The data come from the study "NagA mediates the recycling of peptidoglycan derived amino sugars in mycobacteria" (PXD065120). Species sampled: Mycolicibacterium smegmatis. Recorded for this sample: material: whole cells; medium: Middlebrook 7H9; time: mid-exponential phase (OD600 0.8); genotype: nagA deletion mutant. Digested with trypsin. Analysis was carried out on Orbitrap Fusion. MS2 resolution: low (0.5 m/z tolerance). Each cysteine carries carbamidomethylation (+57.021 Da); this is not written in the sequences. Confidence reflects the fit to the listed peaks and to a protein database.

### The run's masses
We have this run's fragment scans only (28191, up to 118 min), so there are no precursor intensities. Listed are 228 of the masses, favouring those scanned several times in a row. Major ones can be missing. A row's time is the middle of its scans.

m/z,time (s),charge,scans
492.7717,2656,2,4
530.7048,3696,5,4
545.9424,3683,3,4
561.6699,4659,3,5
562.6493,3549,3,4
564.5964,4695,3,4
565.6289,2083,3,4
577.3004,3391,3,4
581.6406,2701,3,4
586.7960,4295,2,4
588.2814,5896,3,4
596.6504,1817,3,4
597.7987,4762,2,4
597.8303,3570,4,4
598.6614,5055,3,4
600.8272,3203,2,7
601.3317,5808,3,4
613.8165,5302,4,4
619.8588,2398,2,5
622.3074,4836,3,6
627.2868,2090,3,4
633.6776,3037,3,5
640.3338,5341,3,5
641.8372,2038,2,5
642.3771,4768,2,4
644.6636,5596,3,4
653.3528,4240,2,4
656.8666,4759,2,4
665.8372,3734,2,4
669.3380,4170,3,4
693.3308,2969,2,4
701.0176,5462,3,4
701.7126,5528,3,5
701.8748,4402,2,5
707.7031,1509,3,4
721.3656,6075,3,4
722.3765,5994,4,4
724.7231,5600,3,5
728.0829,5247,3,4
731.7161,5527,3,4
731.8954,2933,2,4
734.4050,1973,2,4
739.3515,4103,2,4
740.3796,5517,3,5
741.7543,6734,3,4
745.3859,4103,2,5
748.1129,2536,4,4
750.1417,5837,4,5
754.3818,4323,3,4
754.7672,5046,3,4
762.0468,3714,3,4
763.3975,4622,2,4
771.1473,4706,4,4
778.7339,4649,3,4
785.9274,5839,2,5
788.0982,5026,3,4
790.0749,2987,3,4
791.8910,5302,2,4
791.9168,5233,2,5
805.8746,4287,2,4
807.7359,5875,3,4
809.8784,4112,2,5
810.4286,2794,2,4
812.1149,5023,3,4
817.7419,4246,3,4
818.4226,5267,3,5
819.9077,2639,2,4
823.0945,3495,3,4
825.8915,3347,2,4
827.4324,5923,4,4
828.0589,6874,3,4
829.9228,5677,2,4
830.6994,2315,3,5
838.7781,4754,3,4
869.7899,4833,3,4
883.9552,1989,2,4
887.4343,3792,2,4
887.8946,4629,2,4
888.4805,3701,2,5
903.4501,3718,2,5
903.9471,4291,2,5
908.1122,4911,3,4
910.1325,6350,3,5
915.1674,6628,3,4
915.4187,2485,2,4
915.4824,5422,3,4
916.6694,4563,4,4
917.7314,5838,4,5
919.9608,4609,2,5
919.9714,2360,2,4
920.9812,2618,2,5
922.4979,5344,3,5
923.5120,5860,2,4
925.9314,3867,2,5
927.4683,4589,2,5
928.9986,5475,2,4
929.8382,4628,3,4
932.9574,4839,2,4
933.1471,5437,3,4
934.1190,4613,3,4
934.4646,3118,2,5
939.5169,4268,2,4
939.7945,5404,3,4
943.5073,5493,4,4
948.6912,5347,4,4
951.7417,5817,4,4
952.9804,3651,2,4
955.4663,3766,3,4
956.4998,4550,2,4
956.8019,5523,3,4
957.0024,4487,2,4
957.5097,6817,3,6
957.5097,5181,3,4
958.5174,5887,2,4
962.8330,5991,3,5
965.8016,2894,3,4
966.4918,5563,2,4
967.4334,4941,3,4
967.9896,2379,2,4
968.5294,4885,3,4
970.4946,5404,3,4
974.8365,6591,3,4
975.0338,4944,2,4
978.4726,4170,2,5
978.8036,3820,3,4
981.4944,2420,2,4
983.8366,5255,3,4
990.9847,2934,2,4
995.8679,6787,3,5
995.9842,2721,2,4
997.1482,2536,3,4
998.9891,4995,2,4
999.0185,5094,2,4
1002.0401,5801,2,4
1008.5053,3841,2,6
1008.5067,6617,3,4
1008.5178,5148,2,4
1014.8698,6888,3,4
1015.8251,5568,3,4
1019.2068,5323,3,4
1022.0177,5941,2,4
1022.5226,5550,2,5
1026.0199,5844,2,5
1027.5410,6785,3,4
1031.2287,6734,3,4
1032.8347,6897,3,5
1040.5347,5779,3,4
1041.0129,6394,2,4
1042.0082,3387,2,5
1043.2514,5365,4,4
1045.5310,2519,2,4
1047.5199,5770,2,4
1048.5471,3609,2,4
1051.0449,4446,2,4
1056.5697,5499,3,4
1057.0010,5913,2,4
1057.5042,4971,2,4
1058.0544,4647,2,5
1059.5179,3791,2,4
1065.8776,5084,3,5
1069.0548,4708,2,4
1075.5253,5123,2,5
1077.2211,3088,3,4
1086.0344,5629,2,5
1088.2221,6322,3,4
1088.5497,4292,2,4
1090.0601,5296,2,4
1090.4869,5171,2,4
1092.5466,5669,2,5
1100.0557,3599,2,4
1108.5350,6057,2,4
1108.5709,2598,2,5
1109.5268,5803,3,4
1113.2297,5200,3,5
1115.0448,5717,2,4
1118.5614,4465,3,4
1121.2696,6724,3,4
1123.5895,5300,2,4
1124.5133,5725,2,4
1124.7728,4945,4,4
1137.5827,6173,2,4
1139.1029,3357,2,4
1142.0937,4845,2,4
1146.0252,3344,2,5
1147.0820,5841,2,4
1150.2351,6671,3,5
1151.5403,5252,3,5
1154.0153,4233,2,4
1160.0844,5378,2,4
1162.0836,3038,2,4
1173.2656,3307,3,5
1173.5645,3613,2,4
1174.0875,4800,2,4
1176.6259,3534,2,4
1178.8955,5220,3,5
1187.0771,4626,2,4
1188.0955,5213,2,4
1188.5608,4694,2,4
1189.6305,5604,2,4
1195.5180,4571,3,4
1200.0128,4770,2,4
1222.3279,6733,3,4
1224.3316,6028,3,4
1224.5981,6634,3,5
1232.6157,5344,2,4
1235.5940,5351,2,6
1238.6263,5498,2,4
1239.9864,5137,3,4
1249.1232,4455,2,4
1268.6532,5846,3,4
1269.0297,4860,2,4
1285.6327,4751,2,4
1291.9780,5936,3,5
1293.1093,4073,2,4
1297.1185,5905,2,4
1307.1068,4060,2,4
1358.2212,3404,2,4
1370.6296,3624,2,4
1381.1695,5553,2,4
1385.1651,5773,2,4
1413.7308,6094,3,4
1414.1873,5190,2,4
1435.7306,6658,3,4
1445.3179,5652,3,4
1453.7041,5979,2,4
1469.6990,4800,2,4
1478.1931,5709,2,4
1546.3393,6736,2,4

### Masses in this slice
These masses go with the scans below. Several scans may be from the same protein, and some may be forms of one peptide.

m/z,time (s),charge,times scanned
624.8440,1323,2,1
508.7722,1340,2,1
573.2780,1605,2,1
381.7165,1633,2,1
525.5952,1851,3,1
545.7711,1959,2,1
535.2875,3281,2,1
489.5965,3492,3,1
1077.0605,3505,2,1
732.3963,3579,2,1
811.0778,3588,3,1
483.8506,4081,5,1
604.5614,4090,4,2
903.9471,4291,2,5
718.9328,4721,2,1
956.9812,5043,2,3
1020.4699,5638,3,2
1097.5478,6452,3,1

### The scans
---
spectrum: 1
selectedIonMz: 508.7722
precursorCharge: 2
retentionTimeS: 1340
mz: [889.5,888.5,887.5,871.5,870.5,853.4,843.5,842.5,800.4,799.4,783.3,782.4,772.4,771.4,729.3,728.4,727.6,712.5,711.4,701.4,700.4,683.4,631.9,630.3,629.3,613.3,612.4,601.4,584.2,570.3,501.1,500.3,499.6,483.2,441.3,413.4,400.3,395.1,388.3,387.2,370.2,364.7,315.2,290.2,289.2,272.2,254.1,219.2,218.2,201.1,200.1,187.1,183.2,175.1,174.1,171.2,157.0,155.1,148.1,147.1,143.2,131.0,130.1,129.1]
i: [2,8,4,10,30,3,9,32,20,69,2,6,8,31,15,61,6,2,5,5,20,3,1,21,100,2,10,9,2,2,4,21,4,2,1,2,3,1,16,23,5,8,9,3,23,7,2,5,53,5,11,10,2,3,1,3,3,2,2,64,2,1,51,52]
Marked peaks:
147.1  y1 +K
218.2  y2 +A
289.2  y3 +A
388.3  y4 +V
387.2  b3 +RDD
629.3  b5 +LE
315.2  b5++
728.4  b6 +V
799.4  b7 +A
870.5  b8 +A
200.1  y2-H2O
254.1  b2-H2O
370.2  b3-NH3
483.2  b4-NH3
711.4  b6-NH3
782.4  b7-NH3
853.4  b8-NH3
129.1  a1
601.4  a5
700.4  a6
612.4  y6-H2O or b5-NH3
712.5  b6-NH3 M+1
729.3  b6 M+1
783.3  b7-NH3 M+1
800.4  b7 M+1
871.5  b8 M+1
Sequence: RDDLEVAAK
Reliability: confident
Other candidates: none in contention
From: Short chain dehydrogenase (MSMEG_3619, A0QYD4)

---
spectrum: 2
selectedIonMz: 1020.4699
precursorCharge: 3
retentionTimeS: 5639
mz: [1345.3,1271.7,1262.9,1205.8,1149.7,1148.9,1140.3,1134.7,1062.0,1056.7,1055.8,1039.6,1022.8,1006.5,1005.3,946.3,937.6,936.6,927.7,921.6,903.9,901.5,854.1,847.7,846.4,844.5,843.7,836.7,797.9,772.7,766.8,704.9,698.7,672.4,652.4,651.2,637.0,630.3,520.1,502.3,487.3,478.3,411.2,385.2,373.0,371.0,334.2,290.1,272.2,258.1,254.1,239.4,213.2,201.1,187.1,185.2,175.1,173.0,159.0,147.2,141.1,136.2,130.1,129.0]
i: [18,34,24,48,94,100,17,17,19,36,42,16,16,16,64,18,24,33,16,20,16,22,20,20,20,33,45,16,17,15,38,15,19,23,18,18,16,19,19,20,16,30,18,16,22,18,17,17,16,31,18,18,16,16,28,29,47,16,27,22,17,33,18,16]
Marked peaks:
175.1  y1 +R
478.3  y3 +FR
637.0  y10++
672.4  y11++ +A
843.7  y14++ +NVE
936.6  y16++ +AD
1005.3  y17++ +H
1055.8  y18++ +T
1148.9  y19++ +W
847.7  y21+++ +MI
187.1  b2 +AD
258.1  b3 +A
373.0  b4 +D
520.1  b5 +F
651.2  b6 +M
630.3  b11++
502.3  b5-H2O
136.2  imm Y
159.0  imm W
Sequence: ADADFMIWTHADNVEALQSTYSDFRR
Reliability: confident
Other candidates: none in contention
From: Coproheme decarboxylase (chdC, A0QW25)

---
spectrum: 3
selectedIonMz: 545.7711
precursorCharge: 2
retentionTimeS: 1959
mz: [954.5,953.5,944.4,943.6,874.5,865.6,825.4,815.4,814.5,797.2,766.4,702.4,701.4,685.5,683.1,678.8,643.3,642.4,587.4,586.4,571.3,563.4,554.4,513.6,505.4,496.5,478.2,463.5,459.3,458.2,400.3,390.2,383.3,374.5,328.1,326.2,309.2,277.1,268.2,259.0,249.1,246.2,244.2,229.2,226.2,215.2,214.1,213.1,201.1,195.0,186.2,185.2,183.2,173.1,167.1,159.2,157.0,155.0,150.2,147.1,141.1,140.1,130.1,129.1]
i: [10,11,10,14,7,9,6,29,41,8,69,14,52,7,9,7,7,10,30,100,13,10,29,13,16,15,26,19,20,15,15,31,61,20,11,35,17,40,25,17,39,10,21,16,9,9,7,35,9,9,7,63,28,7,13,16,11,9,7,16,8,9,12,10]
Marked peaks:
147.1  y1 +K
244.2  y2 +P
400.3  y3 +R
586.4  y4 +W
701.4  y5 +D
814.5  y6 +L
943.6  y7 +E
277.1  b2 +M(ox)E
390.2  b3 +L
129.1  y1-H2O
130.1  y1-NH3
226.2  y2-H2O
383.3  y3-NH3
259.0  b2-H2O
249.1  a2
159.2  imm W
587.4  y4 M+1
702.4  y5 M+1
Sequence: M(ox)ELDWRPK
Reliability: confident
Other candidates: none in contention
From: NAD dependent epimerase/dehydratase family protein (MSMEG_0386, A0QPG1)

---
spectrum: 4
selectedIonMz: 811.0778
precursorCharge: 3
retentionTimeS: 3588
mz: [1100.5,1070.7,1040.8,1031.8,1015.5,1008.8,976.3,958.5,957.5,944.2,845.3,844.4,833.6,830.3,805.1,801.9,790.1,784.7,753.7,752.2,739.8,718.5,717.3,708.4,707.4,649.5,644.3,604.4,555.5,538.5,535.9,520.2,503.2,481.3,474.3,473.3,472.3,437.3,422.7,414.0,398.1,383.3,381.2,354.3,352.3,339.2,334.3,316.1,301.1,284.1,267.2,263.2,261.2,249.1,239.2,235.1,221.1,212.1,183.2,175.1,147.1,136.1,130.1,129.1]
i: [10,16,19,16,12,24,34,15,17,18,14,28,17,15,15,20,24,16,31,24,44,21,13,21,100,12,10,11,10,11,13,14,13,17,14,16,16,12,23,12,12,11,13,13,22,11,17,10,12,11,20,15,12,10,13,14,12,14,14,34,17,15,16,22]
Marked peaks:
175.1  y1 +R
383.3  y3 +HA
707.4  y6 +PQV
354.3  y6++
844.4  y7 +H
422.7  y7++
957.5  y8 +L
1070.7  y9 +L
535.9  y9++
752.2  y13++
801.9  y14++ +V
976.3  y17++ +GYE
1040.8  y18++ +E
739.8  y19+++ +H
352.3  b3 +LTH
481.3  b4 +E
830.3  b7 +GYE
805.1  precursor-H2O+++
136.1  imm Y
708.4  y6 M+1
845.3  y7 M+1
Sequence: LTHEGYEVAVM(ox)DLLHPQVHAR
Reliability: confident
Other candidates: none in contention
From: NAD dependent epimerase/dehydratase family protein (MSMEG_0386, A0QPG1)

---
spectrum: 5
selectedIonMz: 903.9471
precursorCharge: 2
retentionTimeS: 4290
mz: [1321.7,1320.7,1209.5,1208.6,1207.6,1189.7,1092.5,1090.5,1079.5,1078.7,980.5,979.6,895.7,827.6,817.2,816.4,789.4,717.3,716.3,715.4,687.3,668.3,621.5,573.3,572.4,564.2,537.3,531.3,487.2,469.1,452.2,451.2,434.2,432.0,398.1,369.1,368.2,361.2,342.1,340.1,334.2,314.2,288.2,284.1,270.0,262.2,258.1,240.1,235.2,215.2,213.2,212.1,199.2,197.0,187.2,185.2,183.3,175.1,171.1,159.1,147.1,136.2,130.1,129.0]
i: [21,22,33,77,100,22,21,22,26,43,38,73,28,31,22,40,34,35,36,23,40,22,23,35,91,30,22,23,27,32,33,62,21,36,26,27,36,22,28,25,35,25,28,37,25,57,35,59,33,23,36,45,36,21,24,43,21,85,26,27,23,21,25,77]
Marked peaks:
175.1  y1 +R
288.2  y2 +L
572.4  y5 +GNI
687.3  y6 +D
816.4  y7 +E
979.6  y8 +Y
1078.7  y9 +V
1207.6  y10 +E
1320.7  y11 +L
258.1  b2 +EQ
487.2  b4 +QT
240.1  b2-H2O
368.2  b3-H2O
469.1  b4-H2O
1092.5  a9
136.2  imm Y
573.3  y5 M+1
817.2  y7 M+1
980.5  y8 M+1
1208.6  y10 M+1
1321.7  y11 M+1
Sequence: EQQTLEVYEDGNILR
Reliability: confident
Other candidates: none in contention
From: NAD dependent epimerase/dehydratase family protein (MSMEG_0386, A0QPG1)

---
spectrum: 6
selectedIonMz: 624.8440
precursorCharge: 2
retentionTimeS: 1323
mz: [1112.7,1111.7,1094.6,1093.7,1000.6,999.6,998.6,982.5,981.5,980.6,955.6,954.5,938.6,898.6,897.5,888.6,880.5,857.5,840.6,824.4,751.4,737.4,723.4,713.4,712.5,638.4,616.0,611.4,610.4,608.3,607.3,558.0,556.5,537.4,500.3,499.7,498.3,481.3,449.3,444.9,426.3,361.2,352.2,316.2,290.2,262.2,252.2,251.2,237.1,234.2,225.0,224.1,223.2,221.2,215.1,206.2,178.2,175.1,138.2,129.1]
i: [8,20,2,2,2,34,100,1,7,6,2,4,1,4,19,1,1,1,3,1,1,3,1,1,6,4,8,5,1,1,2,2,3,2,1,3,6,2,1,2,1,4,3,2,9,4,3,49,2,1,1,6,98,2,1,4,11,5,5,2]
Marked peaks:
175.1  y1 +R
262.2  y2 +S
361.2  y3 +V
498.3  y4 +H
611.4  y5 +L
712.5  y6 +T
840.6  y7 +Q
897.5  y8 +G
998.6  y9 +T
1111.7  y10 +I
556.5  y10++
251.2  b2 +HI
352.2  b3 +T
537.4  b5 +GQ
638.4  b6 +T
751.4  b7 +L
888.6  b8 +H
481.3  y4-NH3
980.6  y9-H2O
981.5  y9-NH3
223.2  a2
616.0  precursor-H2O++
713.4  y6 M+1
898.6  y8 M+1
982.5  y9-NH3 M+1
999.6  y9 M+1
1112.7  y10 M+1
Sequence: HITGQTLHVSR
Reliability: confident
Other candidates: none in contention
From: Short chain dehydrogenase (MSMEG_3619, A0QYD4)

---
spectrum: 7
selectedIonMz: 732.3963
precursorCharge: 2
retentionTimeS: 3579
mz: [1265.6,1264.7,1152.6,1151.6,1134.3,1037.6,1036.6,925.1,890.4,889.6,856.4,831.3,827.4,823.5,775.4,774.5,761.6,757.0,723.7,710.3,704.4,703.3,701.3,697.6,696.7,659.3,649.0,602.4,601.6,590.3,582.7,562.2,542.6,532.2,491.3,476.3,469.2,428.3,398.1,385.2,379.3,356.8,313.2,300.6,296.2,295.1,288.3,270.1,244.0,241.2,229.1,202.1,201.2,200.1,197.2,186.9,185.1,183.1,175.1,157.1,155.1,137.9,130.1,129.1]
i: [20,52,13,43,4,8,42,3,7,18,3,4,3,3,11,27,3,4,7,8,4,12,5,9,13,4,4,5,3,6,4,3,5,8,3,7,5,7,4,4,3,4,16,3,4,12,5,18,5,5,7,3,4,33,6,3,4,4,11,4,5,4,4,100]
Marked peaks:
175.1  y1 +R
288.3  y2 +I
476.3  y4 +ST
590.3  y5 +N
703.3  y6 +L
774.5  y7 +A
889.6  y8 +D
1036.6  y9 +F
1151.6  y10 +D
1264.7  y11 +L
696.7  y12++ +K
200.1  b2 +AK
313.2  b3 +L
428.3  b4 +D
157.1  y1-H2O
270.1  y2-H2O
183.1  b2-NH3
295.1  b3-H2O
856.4  b8-H2O
704.4  y6 M+1
775.4  y7 M+1
890.4  y8 M+1
1037.6  y9 M+1
1152.6  y10 M+1
1265.6  y11 M+1
Sequence: AKLDFDALNSTIR
Reliability: confident
Other candidates: none in contention
From: Coproheme decarboxylase (chdC, A0QW25)

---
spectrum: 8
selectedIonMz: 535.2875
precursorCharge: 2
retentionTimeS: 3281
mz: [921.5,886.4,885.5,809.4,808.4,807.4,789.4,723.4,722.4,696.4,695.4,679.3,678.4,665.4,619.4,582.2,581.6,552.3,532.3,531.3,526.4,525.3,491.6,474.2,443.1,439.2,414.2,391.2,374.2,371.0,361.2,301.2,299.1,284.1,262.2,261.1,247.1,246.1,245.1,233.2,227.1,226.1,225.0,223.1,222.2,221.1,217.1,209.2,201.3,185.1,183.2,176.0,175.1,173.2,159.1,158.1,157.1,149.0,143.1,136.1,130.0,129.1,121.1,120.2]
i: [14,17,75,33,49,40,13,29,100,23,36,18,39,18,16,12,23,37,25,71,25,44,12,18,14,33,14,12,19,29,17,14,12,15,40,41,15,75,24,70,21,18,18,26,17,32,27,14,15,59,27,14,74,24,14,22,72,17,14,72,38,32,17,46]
Marked peaks:
175.1  y1 +R
439.2  y3 +YT
552.3  y4 +L
665.4  y5 +L
722.4  y6 +G
885.5  y7 +Y
185.1  b2 +SP
157.1  a2 or y1-H2O
136.1  imm Y
723.4  y6 M+1
886.4  y7 M+1
Sequence: SPYGLLYTR
Reliability: confident
Other candidates: none in contention
From: FAD-dependent oxidoreductase 2 FAD binding domain-containing protein (MSMEG_2197, A0QUG2)

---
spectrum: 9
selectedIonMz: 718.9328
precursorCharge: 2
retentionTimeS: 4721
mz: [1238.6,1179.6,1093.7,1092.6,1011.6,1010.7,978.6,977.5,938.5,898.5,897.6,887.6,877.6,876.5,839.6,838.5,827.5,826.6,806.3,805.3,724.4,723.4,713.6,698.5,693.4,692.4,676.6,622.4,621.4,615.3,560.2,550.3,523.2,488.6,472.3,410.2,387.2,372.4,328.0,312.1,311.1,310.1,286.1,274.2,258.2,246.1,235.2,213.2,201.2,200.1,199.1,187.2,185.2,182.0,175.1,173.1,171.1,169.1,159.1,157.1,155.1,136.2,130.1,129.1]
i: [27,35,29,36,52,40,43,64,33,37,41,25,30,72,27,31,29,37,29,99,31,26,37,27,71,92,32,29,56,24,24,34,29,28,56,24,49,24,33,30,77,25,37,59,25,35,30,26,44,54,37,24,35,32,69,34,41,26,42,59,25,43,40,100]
Marked peaks:
175.1  y1 +R
274.2  y2 +V
472.3  y4 +PT
698.5  y6 +IL
826.6  y7 +Q
897.6  y8 +A
1010.7  y9 +L
200.1  b2 +QA
328.0  b3 +Q
157.1  y1-H2O
310.1  b3-H2O
311.1  b3-NH3
410.2  b4-NH3
523.2  b5-NH3
Sequence: QAQVLAQILPTVR
Reliability: confident
Other candidates: none in contention
From: inositol-phosphate phosphatase (suhB, I7FCA6)

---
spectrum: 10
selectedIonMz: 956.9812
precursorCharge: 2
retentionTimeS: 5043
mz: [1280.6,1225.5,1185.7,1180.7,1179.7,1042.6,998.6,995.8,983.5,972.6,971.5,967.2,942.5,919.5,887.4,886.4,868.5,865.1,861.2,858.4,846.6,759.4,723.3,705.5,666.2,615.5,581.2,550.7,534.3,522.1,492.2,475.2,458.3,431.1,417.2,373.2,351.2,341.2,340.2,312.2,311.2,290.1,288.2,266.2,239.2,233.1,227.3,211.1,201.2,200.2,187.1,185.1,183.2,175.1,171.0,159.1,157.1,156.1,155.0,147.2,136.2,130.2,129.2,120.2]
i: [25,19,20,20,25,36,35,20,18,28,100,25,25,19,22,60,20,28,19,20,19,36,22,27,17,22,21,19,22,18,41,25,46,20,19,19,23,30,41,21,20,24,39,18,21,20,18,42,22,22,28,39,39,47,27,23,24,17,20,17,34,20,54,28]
Marked peaks:
175.1  y1 +R
288.2  y2 +L
458.3  y4 +AV
759.4  y6 +WD
971.5  y8 +PD
1042.6  y9 +A
1179.7  y10 +H
1280.6  y11 +T
534.3  b5
942.5  b9
157.1  y1-H2O
233.1  a2
120.2  imm F
159.1  imm W
972.6  y8 M+1
1180.7  y10 M+1
Sequence: LFTGDVTHAPDWDAVLR
Reliability: confident
Other candidates: none in contention
From: NAD dependent epimerase/dehydratase family protein (MSMEG_0386, A0QPG1)

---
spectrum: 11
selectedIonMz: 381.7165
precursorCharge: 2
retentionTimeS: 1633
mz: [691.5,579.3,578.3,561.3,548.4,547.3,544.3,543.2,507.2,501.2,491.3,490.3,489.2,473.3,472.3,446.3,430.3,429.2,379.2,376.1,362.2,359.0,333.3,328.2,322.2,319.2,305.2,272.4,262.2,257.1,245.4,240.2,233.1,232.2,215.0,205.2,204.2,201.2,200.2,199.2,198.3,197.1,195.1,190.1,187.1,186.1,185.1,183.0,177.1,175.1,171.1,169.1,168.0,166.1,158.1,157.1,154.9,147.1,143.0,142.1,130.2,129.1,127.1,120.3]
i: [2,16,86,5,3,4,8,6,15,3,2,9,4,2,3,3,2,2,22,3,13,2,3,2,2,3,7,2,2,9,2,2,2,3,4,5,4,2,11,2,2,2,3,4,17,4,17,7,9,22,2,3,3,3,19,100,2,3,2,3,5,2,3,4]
Marked peaks:
175.1  y1 +R
322.2  y2 +F
379.2  y3 +G
507.2  y4 +Q
578.3  y5 +A
691.5  y6 +I
185.1  b2 +AI
305.2  y2-NH3
362.2  y3-NH3
490.3  y4-NH3
157.1  a2 or y1-H2O
491.3  y4-NH3 M+1
579.3  y5 M+1
Sequence: AIAQGFR
Reliability: confident
Other candidates: none in contention
From: Short chain dehydrogenase (MSMEG_3619, A0QYD4)

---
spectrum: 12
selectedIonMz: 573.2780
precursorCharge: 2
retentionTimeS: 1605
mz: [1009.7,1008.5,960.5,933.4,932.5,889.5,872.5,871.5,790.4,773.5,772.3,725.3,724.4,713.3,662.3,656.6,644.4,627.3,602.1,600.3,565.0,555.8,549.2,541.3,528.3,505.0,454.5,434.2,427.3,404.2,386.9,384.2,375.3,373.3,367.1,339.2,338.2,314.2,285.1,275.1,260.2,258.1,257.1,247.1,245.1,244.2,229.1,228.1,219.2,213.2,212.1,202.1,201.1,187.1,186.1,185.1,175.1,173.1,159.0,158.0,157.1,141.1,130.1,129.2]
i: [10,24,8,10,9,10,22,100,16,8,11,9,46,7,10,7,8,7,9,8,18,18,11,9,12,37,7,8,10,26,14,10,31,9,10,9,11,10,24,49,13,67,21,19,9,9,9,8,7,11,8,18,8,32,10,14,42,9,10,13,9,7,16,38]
Marked peaks:
175.1  y1 +R
375.3  y3 +LS
724.4  y6 +AYD
871.5  y7 +F
1008.5  y8 +H
505.0  y8++
275.1  b2 +HH
157.1  y1-H2O
244.2  y2-H2O
245.1  y2-NH3
257.1  b2-H2O
404.2  b3-H2O
247.1  a2
725.3  y6 M+1
872.5  y7 M+1
1009.7  y8 M+1
Sequence: HHFAYDLSR
Reliability: confident
Other candidates: none in contention
From: Uricase (MSMEI_1258, I7G578)

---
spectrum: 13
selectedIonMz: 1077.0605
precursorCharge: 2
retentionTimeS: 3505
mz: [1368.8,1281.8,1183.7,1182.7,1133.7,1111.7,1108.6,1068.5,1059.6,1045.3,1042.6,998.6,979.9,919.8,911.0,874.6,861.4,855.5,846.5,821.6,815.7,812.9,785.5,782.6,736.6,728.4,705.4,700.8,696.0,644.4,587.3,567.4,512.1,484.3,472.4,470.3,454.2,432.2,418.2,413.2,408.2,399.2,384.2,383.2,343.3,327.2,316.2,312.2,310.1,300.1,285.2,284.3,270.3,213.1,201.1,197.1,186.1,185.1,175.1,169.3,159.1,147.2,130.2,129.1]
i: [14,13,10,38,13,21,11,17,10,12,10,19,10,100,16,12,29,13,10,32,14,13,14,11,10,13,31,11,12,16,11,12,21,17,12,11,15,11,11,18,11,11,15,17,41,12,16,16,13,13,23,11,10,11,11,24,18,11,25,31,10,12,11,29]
Marked peaks:
147.2  y1 +K
408.2  y3 +FN
705.4  y6 +PAE
861.4  y7 +R
998.6  y8 +H
1111.7  y9 +L
1182.7  y10 +A
1281.8  y11 +V
1368.8  y12 +S
728.4  y13++ +S
821.6  y14++ +W
919.8  y16++ +PV
201.1  b2 +IS
316.2  b3 +D
413.2  b4 +P
785.5  b7 +VWS
1042.6  b10 +SVA
129.1  y1-H2O
484.3  a5
159.1  imm W
1183.7  y10 M+1
Sequence: ISDPVWSSVALHRPAEFNK
Reliability: confident
Other candidates: none in contention
From: Coproheme decarboxylase (chdC, A0QW25)

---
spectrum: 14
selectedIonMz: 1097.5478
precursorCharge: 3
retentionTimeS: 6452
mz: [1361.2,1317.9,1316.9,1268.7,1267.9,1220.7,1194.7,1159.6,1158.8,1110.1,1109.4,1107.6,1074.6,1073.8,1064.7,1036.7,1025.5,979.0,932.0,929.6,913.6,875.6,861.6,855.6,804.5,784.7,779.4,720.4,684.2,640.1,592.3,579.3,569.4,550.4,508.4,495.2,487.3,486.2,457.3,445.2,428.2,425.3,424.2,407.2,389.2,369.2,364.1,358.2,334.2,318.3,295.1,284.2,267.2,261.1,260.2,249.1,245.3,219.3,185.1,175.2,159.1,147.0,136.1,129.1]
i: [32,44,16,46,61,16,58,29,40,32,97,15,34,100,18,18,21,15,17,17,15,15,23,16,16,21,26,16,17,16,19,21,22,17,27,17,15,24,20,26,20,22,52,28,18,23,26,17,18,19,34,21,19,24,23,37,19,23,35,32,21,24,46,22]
Marked peaks:
147.0  y1 +K
260.2  y2 +L
407.2  y3 +F
508.4  y4 +T
579.3  y5 +A
779.4  y7 +EA
875.6  y16++
932.0  y17++ +L
1073.8  y20++ +PGE
1109.4  y21++ +A
1158.8  y22++ +V
1267.9  y24++ +FA
1361.2  y26++ +SV
424.2  b3 +YLM(ox)
129.1  y1-H2O
389.2  y3-H2O
1064.7  y20-H2O++
855.6  b16-H2O++
249.1  a2
136.1  imm Y
Sequence: YLM(ox)FSVFAVAPGELGEDRADVIDEAATFLK
Reliability: confident
Other candidates: none in contention
From: Coproheme decarboxylase (chdC, A0QW25)

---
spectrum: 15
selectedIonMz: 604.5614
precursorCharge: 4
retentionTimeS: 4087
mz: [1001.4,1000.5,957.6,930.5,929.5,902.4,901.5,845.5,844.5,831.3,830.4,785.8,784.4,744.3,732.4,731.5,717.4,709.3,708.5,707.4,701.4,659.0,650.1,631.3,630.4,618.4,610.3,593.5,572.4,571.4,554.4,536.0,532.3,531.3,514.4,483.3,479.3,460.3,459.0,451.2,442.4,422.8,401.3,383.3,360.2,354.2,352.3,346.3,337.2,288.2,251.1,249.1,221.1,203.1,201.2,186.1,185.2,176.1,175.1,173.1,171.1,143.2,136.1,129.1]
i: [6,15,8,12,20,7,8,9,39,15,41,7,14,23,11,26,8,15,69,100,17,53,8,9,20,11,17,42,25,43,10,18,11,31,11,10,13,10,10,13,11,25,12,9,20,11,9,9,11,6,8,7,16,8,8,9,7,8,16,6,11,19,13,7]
Compared with scan 4, this peptide measures about 16.00 Da lighter. Recurring here: scan 4's y1, y3, y6, y6++, y7, y7++, y8 and y9++. Shifted by that mass, divided by the ion's charge: that scan's y13++ to 744.3.
Marked peaks:
175.1  y1 +R
383.3  y3 +HA
610.3  y5 +QV
707.4  y6 +P
354.2  y6++
844.5  y7 +H
422.8  y7++
957.6  y8 +L
479.3  y8++
536.0  y9++ +L
593.5  y10++ +D
659.0  y11++ +M
744.3  y13++ +AV
352.3  b3 +LTH
701.4  b6 +EGY
830.4  b7 +E
929.5  b8 +V
1000.5  b9 +A
901.5  a8
136.1  imm Y
831.3  b7 M+1
845.5  y7 M+1
930.5  b8 M+1
1001.4  b9 M+1
Sequence: LTHEGYEVAVMDLLHPQVHAR
Reliability: confident
Other candidates: none in contention
From: NAD dependent epimerase/dehydratase family protein (MSMEG_0386, A0QPG1)

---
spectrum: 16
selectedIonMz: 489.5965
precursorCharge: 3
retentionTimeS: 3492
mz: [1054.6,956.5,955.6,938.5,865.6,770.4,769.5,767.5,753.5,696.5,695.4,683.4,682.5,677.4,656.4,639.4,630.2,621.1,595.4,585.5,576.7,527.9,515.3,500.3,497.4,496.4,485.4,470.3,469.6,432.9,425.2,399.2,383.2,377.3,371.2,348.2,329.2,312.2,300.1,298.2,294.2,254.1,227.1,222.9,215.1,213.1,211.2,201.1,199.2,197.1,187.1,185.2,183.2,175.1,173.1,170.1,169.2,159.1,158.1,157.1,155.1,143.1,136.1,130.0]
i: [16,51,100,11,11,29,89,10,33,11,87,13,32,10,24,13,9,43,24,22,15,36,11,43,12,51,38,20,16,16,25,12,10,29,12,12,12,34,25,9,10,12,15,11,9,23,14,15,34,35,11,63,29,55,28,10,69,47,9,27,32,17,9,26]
Relative to scan 13, this peptide measures about 686.34 Da lighter. Recurring here: that scan's b2. Moved by the same mass: scan 13's y7 to 175.1 (y1 here), y8 to 312.2 (y2 here), y9 to 425.2 (y3 here), y10 to 496.4 (y4 here), y11 to 595.4 (y5 here).
Marked peaks:
175.1  y1 +R
312.2  y2 +H
425.2  y3 +L
496.4  y4 +A
595.4  y5 +V
682.5  y6 +S
769.5  y7 +S
955.6  y8 +W
1054.6  y9 +V
527.9  y9++
576.7  y10++ +P
677.4  y12++ +SD
201.1  b2 +IS
294.2  y2-H2O
938.5  y8-NH3
183.2  b2-H2O
767.5  b7-H2O
173.1  a2
298.2  b3-H2O or y5++
159.1  imm W
497.4  y4 M+1
683.4  y6 M+1
770.4  y7 M+1
956.5  y8 M+1
Sequence: ISDPVWSSVALHR
Reliability: confident
Other candidates: none in contention
From: Coproheme decarboxylase (chdC, A0QW25)

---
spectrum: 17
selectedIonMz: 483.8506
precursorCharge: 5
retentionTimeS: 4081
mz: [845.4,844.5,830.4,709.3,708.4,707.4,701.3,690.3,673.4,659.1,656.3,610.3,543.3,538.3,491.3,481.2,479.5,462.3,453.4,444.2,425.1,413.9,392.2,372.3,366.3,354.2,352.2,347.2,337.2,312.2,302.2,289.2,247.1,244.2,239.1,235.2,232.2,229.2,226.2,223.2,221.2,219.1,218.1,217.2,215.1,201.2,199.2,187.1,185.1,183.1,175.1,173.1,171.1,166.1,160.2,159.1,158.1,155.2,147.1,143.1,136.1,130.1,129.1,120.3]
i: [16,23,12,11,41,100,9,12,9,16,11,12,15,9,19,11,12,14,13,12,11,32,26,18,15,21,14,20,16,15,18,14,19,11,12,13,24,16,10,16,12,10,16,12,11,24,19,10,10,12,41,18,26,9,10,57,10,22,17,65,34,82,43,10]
Same neutral mass as scan 15, at another charge and at about the same time. Recurring here: that scan's b6, b7, y1, y5, y6, y7, y8++ and y11++.
Marked peaks:
175.1  y1 +R
610.3  y5
707.4  y6 +P
844.5  y7 +H
479.5  y8++ +L
659.1  y11++ +MDL
215.1  b2 +LT
352.2  b3 +H
481.2  b4 +E
538.3  b5 +G
701.3  b6 +Y
830.4  b7 +E
229.2  y2-NH3
187.1  a2
673.4  b12++ or a6
136.1  imm Y
845.4  y7 M+1
Sequence: LTHEGYEVAVMDLLHPQVHAR
Reliability: confident
Other candidates: none in contention
From: NAD dependent epimerase/dehydratase family protein (MSMEG_0386, A0QPG1)

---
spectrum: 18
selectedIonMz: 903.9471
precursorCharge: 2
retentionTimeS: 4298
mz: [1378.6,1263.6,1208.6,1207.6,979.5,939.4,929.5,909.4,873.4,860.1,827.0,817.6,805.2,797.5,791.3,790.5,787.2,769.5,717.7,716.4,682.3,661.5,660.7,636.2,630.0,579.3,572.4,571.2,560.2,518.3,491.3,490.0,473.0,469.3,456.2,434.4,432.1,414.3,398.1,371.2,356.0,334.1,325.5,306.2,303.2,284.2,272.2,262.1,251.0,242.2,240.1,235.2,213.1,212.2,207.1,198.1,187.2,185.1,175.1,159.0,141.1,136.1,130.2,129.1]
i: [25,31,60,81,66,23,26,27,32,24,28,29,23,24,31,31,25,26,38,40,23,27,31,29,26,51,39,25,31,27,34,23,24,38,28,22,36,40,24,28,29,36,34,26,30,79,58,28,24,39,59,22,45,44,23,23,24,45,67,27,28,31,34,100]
Same precursor as scan 5 and at about the same time. Recurring here: scan 5's y1, y5, y8 and y10.
Marked peaks:
175.1  y1 +R
572.4  y5
979.5  y8 +YED
1207.6  y10 +EV
240.1  b2-H2O
469.3  b4-H2O
1378.6  a12
136.1  imm Y
1208.6  y10 M+1
Sequence: EQQTLEVYEDGNILR
Reliability: probable
Other candidates: none in contention
From: NAD dependent epimerase/dehydratase family protein (MSMEG_0386, A0QPG1)

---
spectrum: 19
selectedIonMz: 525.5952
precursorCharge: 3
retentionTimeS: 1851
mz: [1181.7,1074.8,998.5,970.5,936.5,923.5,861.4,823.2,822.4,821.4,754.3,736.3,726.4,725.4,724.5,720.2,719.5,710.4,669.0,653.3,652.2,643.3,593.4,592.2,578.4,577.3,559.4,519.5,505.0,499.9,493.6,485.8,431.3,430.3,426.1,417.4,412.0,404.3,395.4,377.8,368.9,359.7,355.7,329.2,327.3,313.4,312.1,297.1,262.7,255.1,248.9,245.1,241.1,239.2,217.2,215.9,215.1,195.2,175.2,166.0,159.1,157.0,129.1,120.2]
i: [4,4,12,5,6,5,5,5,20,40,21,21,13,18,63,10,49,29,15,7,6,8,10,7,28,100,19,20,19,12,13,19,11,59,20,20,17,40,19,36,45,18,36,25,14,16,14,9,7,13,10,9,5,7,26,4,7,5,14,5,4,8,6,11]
Marked peaks:
175.2  y1 +R
329.2  y3 +GP
430.3  y4 +T
577.3  y5 +F
724.5  y6 +F
821.4  y7 +P
669.0  y11++
719.5  y12++ +T
239.2  b2 +HT
262.7  b4++ +RE
653.3  b5 +E
327.3  b5++
754.3  b6 +T
377.8  b6++
426.1  b7++ +P
998.5  b8 +F
499.9  b8++
652.2  b11++ +FTG
157.0  y1-H2O
255.1  y2-NH3
312.1  y3-NH3
559.4  y5-H2O
710.4  y12-H2O++
736.3  b6-H2O
368.9  b6-H2O++
417.4  b7-H2O++
643.3  b11-H2O++
431.3  y4 M+1
578.4  y5 M+1
725.4  y6 M+1
822.4  y7 M+1
Sequence: HTREETPFFTGPR
Reliability: confident
Other candidates: none in contention
From: Coproheme decarboxylase (chdC, A0QW25)

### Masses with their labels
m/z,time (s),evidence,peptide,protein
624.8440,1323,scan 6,HITGQTLHVSR,Short chain dehydrogenase (A0QYD4)
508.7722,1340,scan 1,RDDLEVAAK,Short chain dehydrogenase (A0QYD4)
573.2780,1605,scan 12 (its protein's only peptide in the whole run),HHFAYDLSR,Uricase (I7G578) (rests on one peptide)
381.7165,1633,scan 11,AIAQGFR,Short chain dehydrogenase (A0QYD4)
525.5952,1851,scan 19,HTREETPFFTGPR,chdC
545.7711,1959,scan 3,M(ox)ELDWRPK,NAD dependent epimerase/dehydratase family protein (A0QPG1)
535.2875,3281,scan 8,SPYGLLYTR,FAD-dependent oxidoreductase 2 FAD binding domain-containing protein (A0QUG2)
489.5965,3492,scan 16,ISDPVWSSVALHR,chdC
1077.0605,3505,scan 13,ISDPVWSSVALHRPAEFNK,chdC
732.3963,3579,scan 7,AKLDFDALNSTIR,chdC
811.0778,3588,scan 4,LTHEGYEVAVM(ox)DLLHPQVHAR,NAD dependent epimerase/dehydratase family protein (A0QPG1)
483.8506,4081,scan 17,LTHEGYEVAVMDLLHPQVHAR,NAD dependent epimerase/dehydratase family protein (A0QPG1)
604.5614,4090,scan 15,LTHEGYEVAVMDLLHPQVHAR,NAD dependent epimerase/dehydratase family protein (A0QPG1)
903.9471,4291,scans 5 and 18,EQQTLEVYEDGNILR,NAD dependent epimerase/dehydratase family protein (A0QPG1)
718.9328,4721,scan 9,QAQVLAQILPTVR,suhB
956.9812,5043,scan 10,LFTGDVTHAPDWDAVLR,NAD dependent epimerase/dehydratase family protein (A0QPG1)
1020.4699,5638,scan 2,ADADFMIWTHADNVEALQSTYSDFRR,chdC
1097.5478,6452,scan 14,YLM(ox)FSVFAVAPGELGEDRADVIDEAATFLK,chdC

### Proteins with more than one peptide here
- Scans 1, 6 and 11: 3 peptides of Short chain dehydrogenase (MSMEG_3619, A0QYD4). These scans cover residues 16-22, 35-43 and 207-217 of its 223 residues.
- Scans 2, 7, 13, 14, 16 and 19: 6 peptides of Coproheme decarboxylase (chdC, A0QW25). These scans cover residues 2-44, 64-89, 96-114 and 208-220 of its 231 residues.
- Scans 3, 4, 5, 10, 15, 17 and 18: 4 peptides of NAD dependent epimerase/dehydratase family protein (MSMEG_0386, A0QPG1). These scans cover residues 42-62, 74-90, 260-274 and 349-356 of its 377 residues.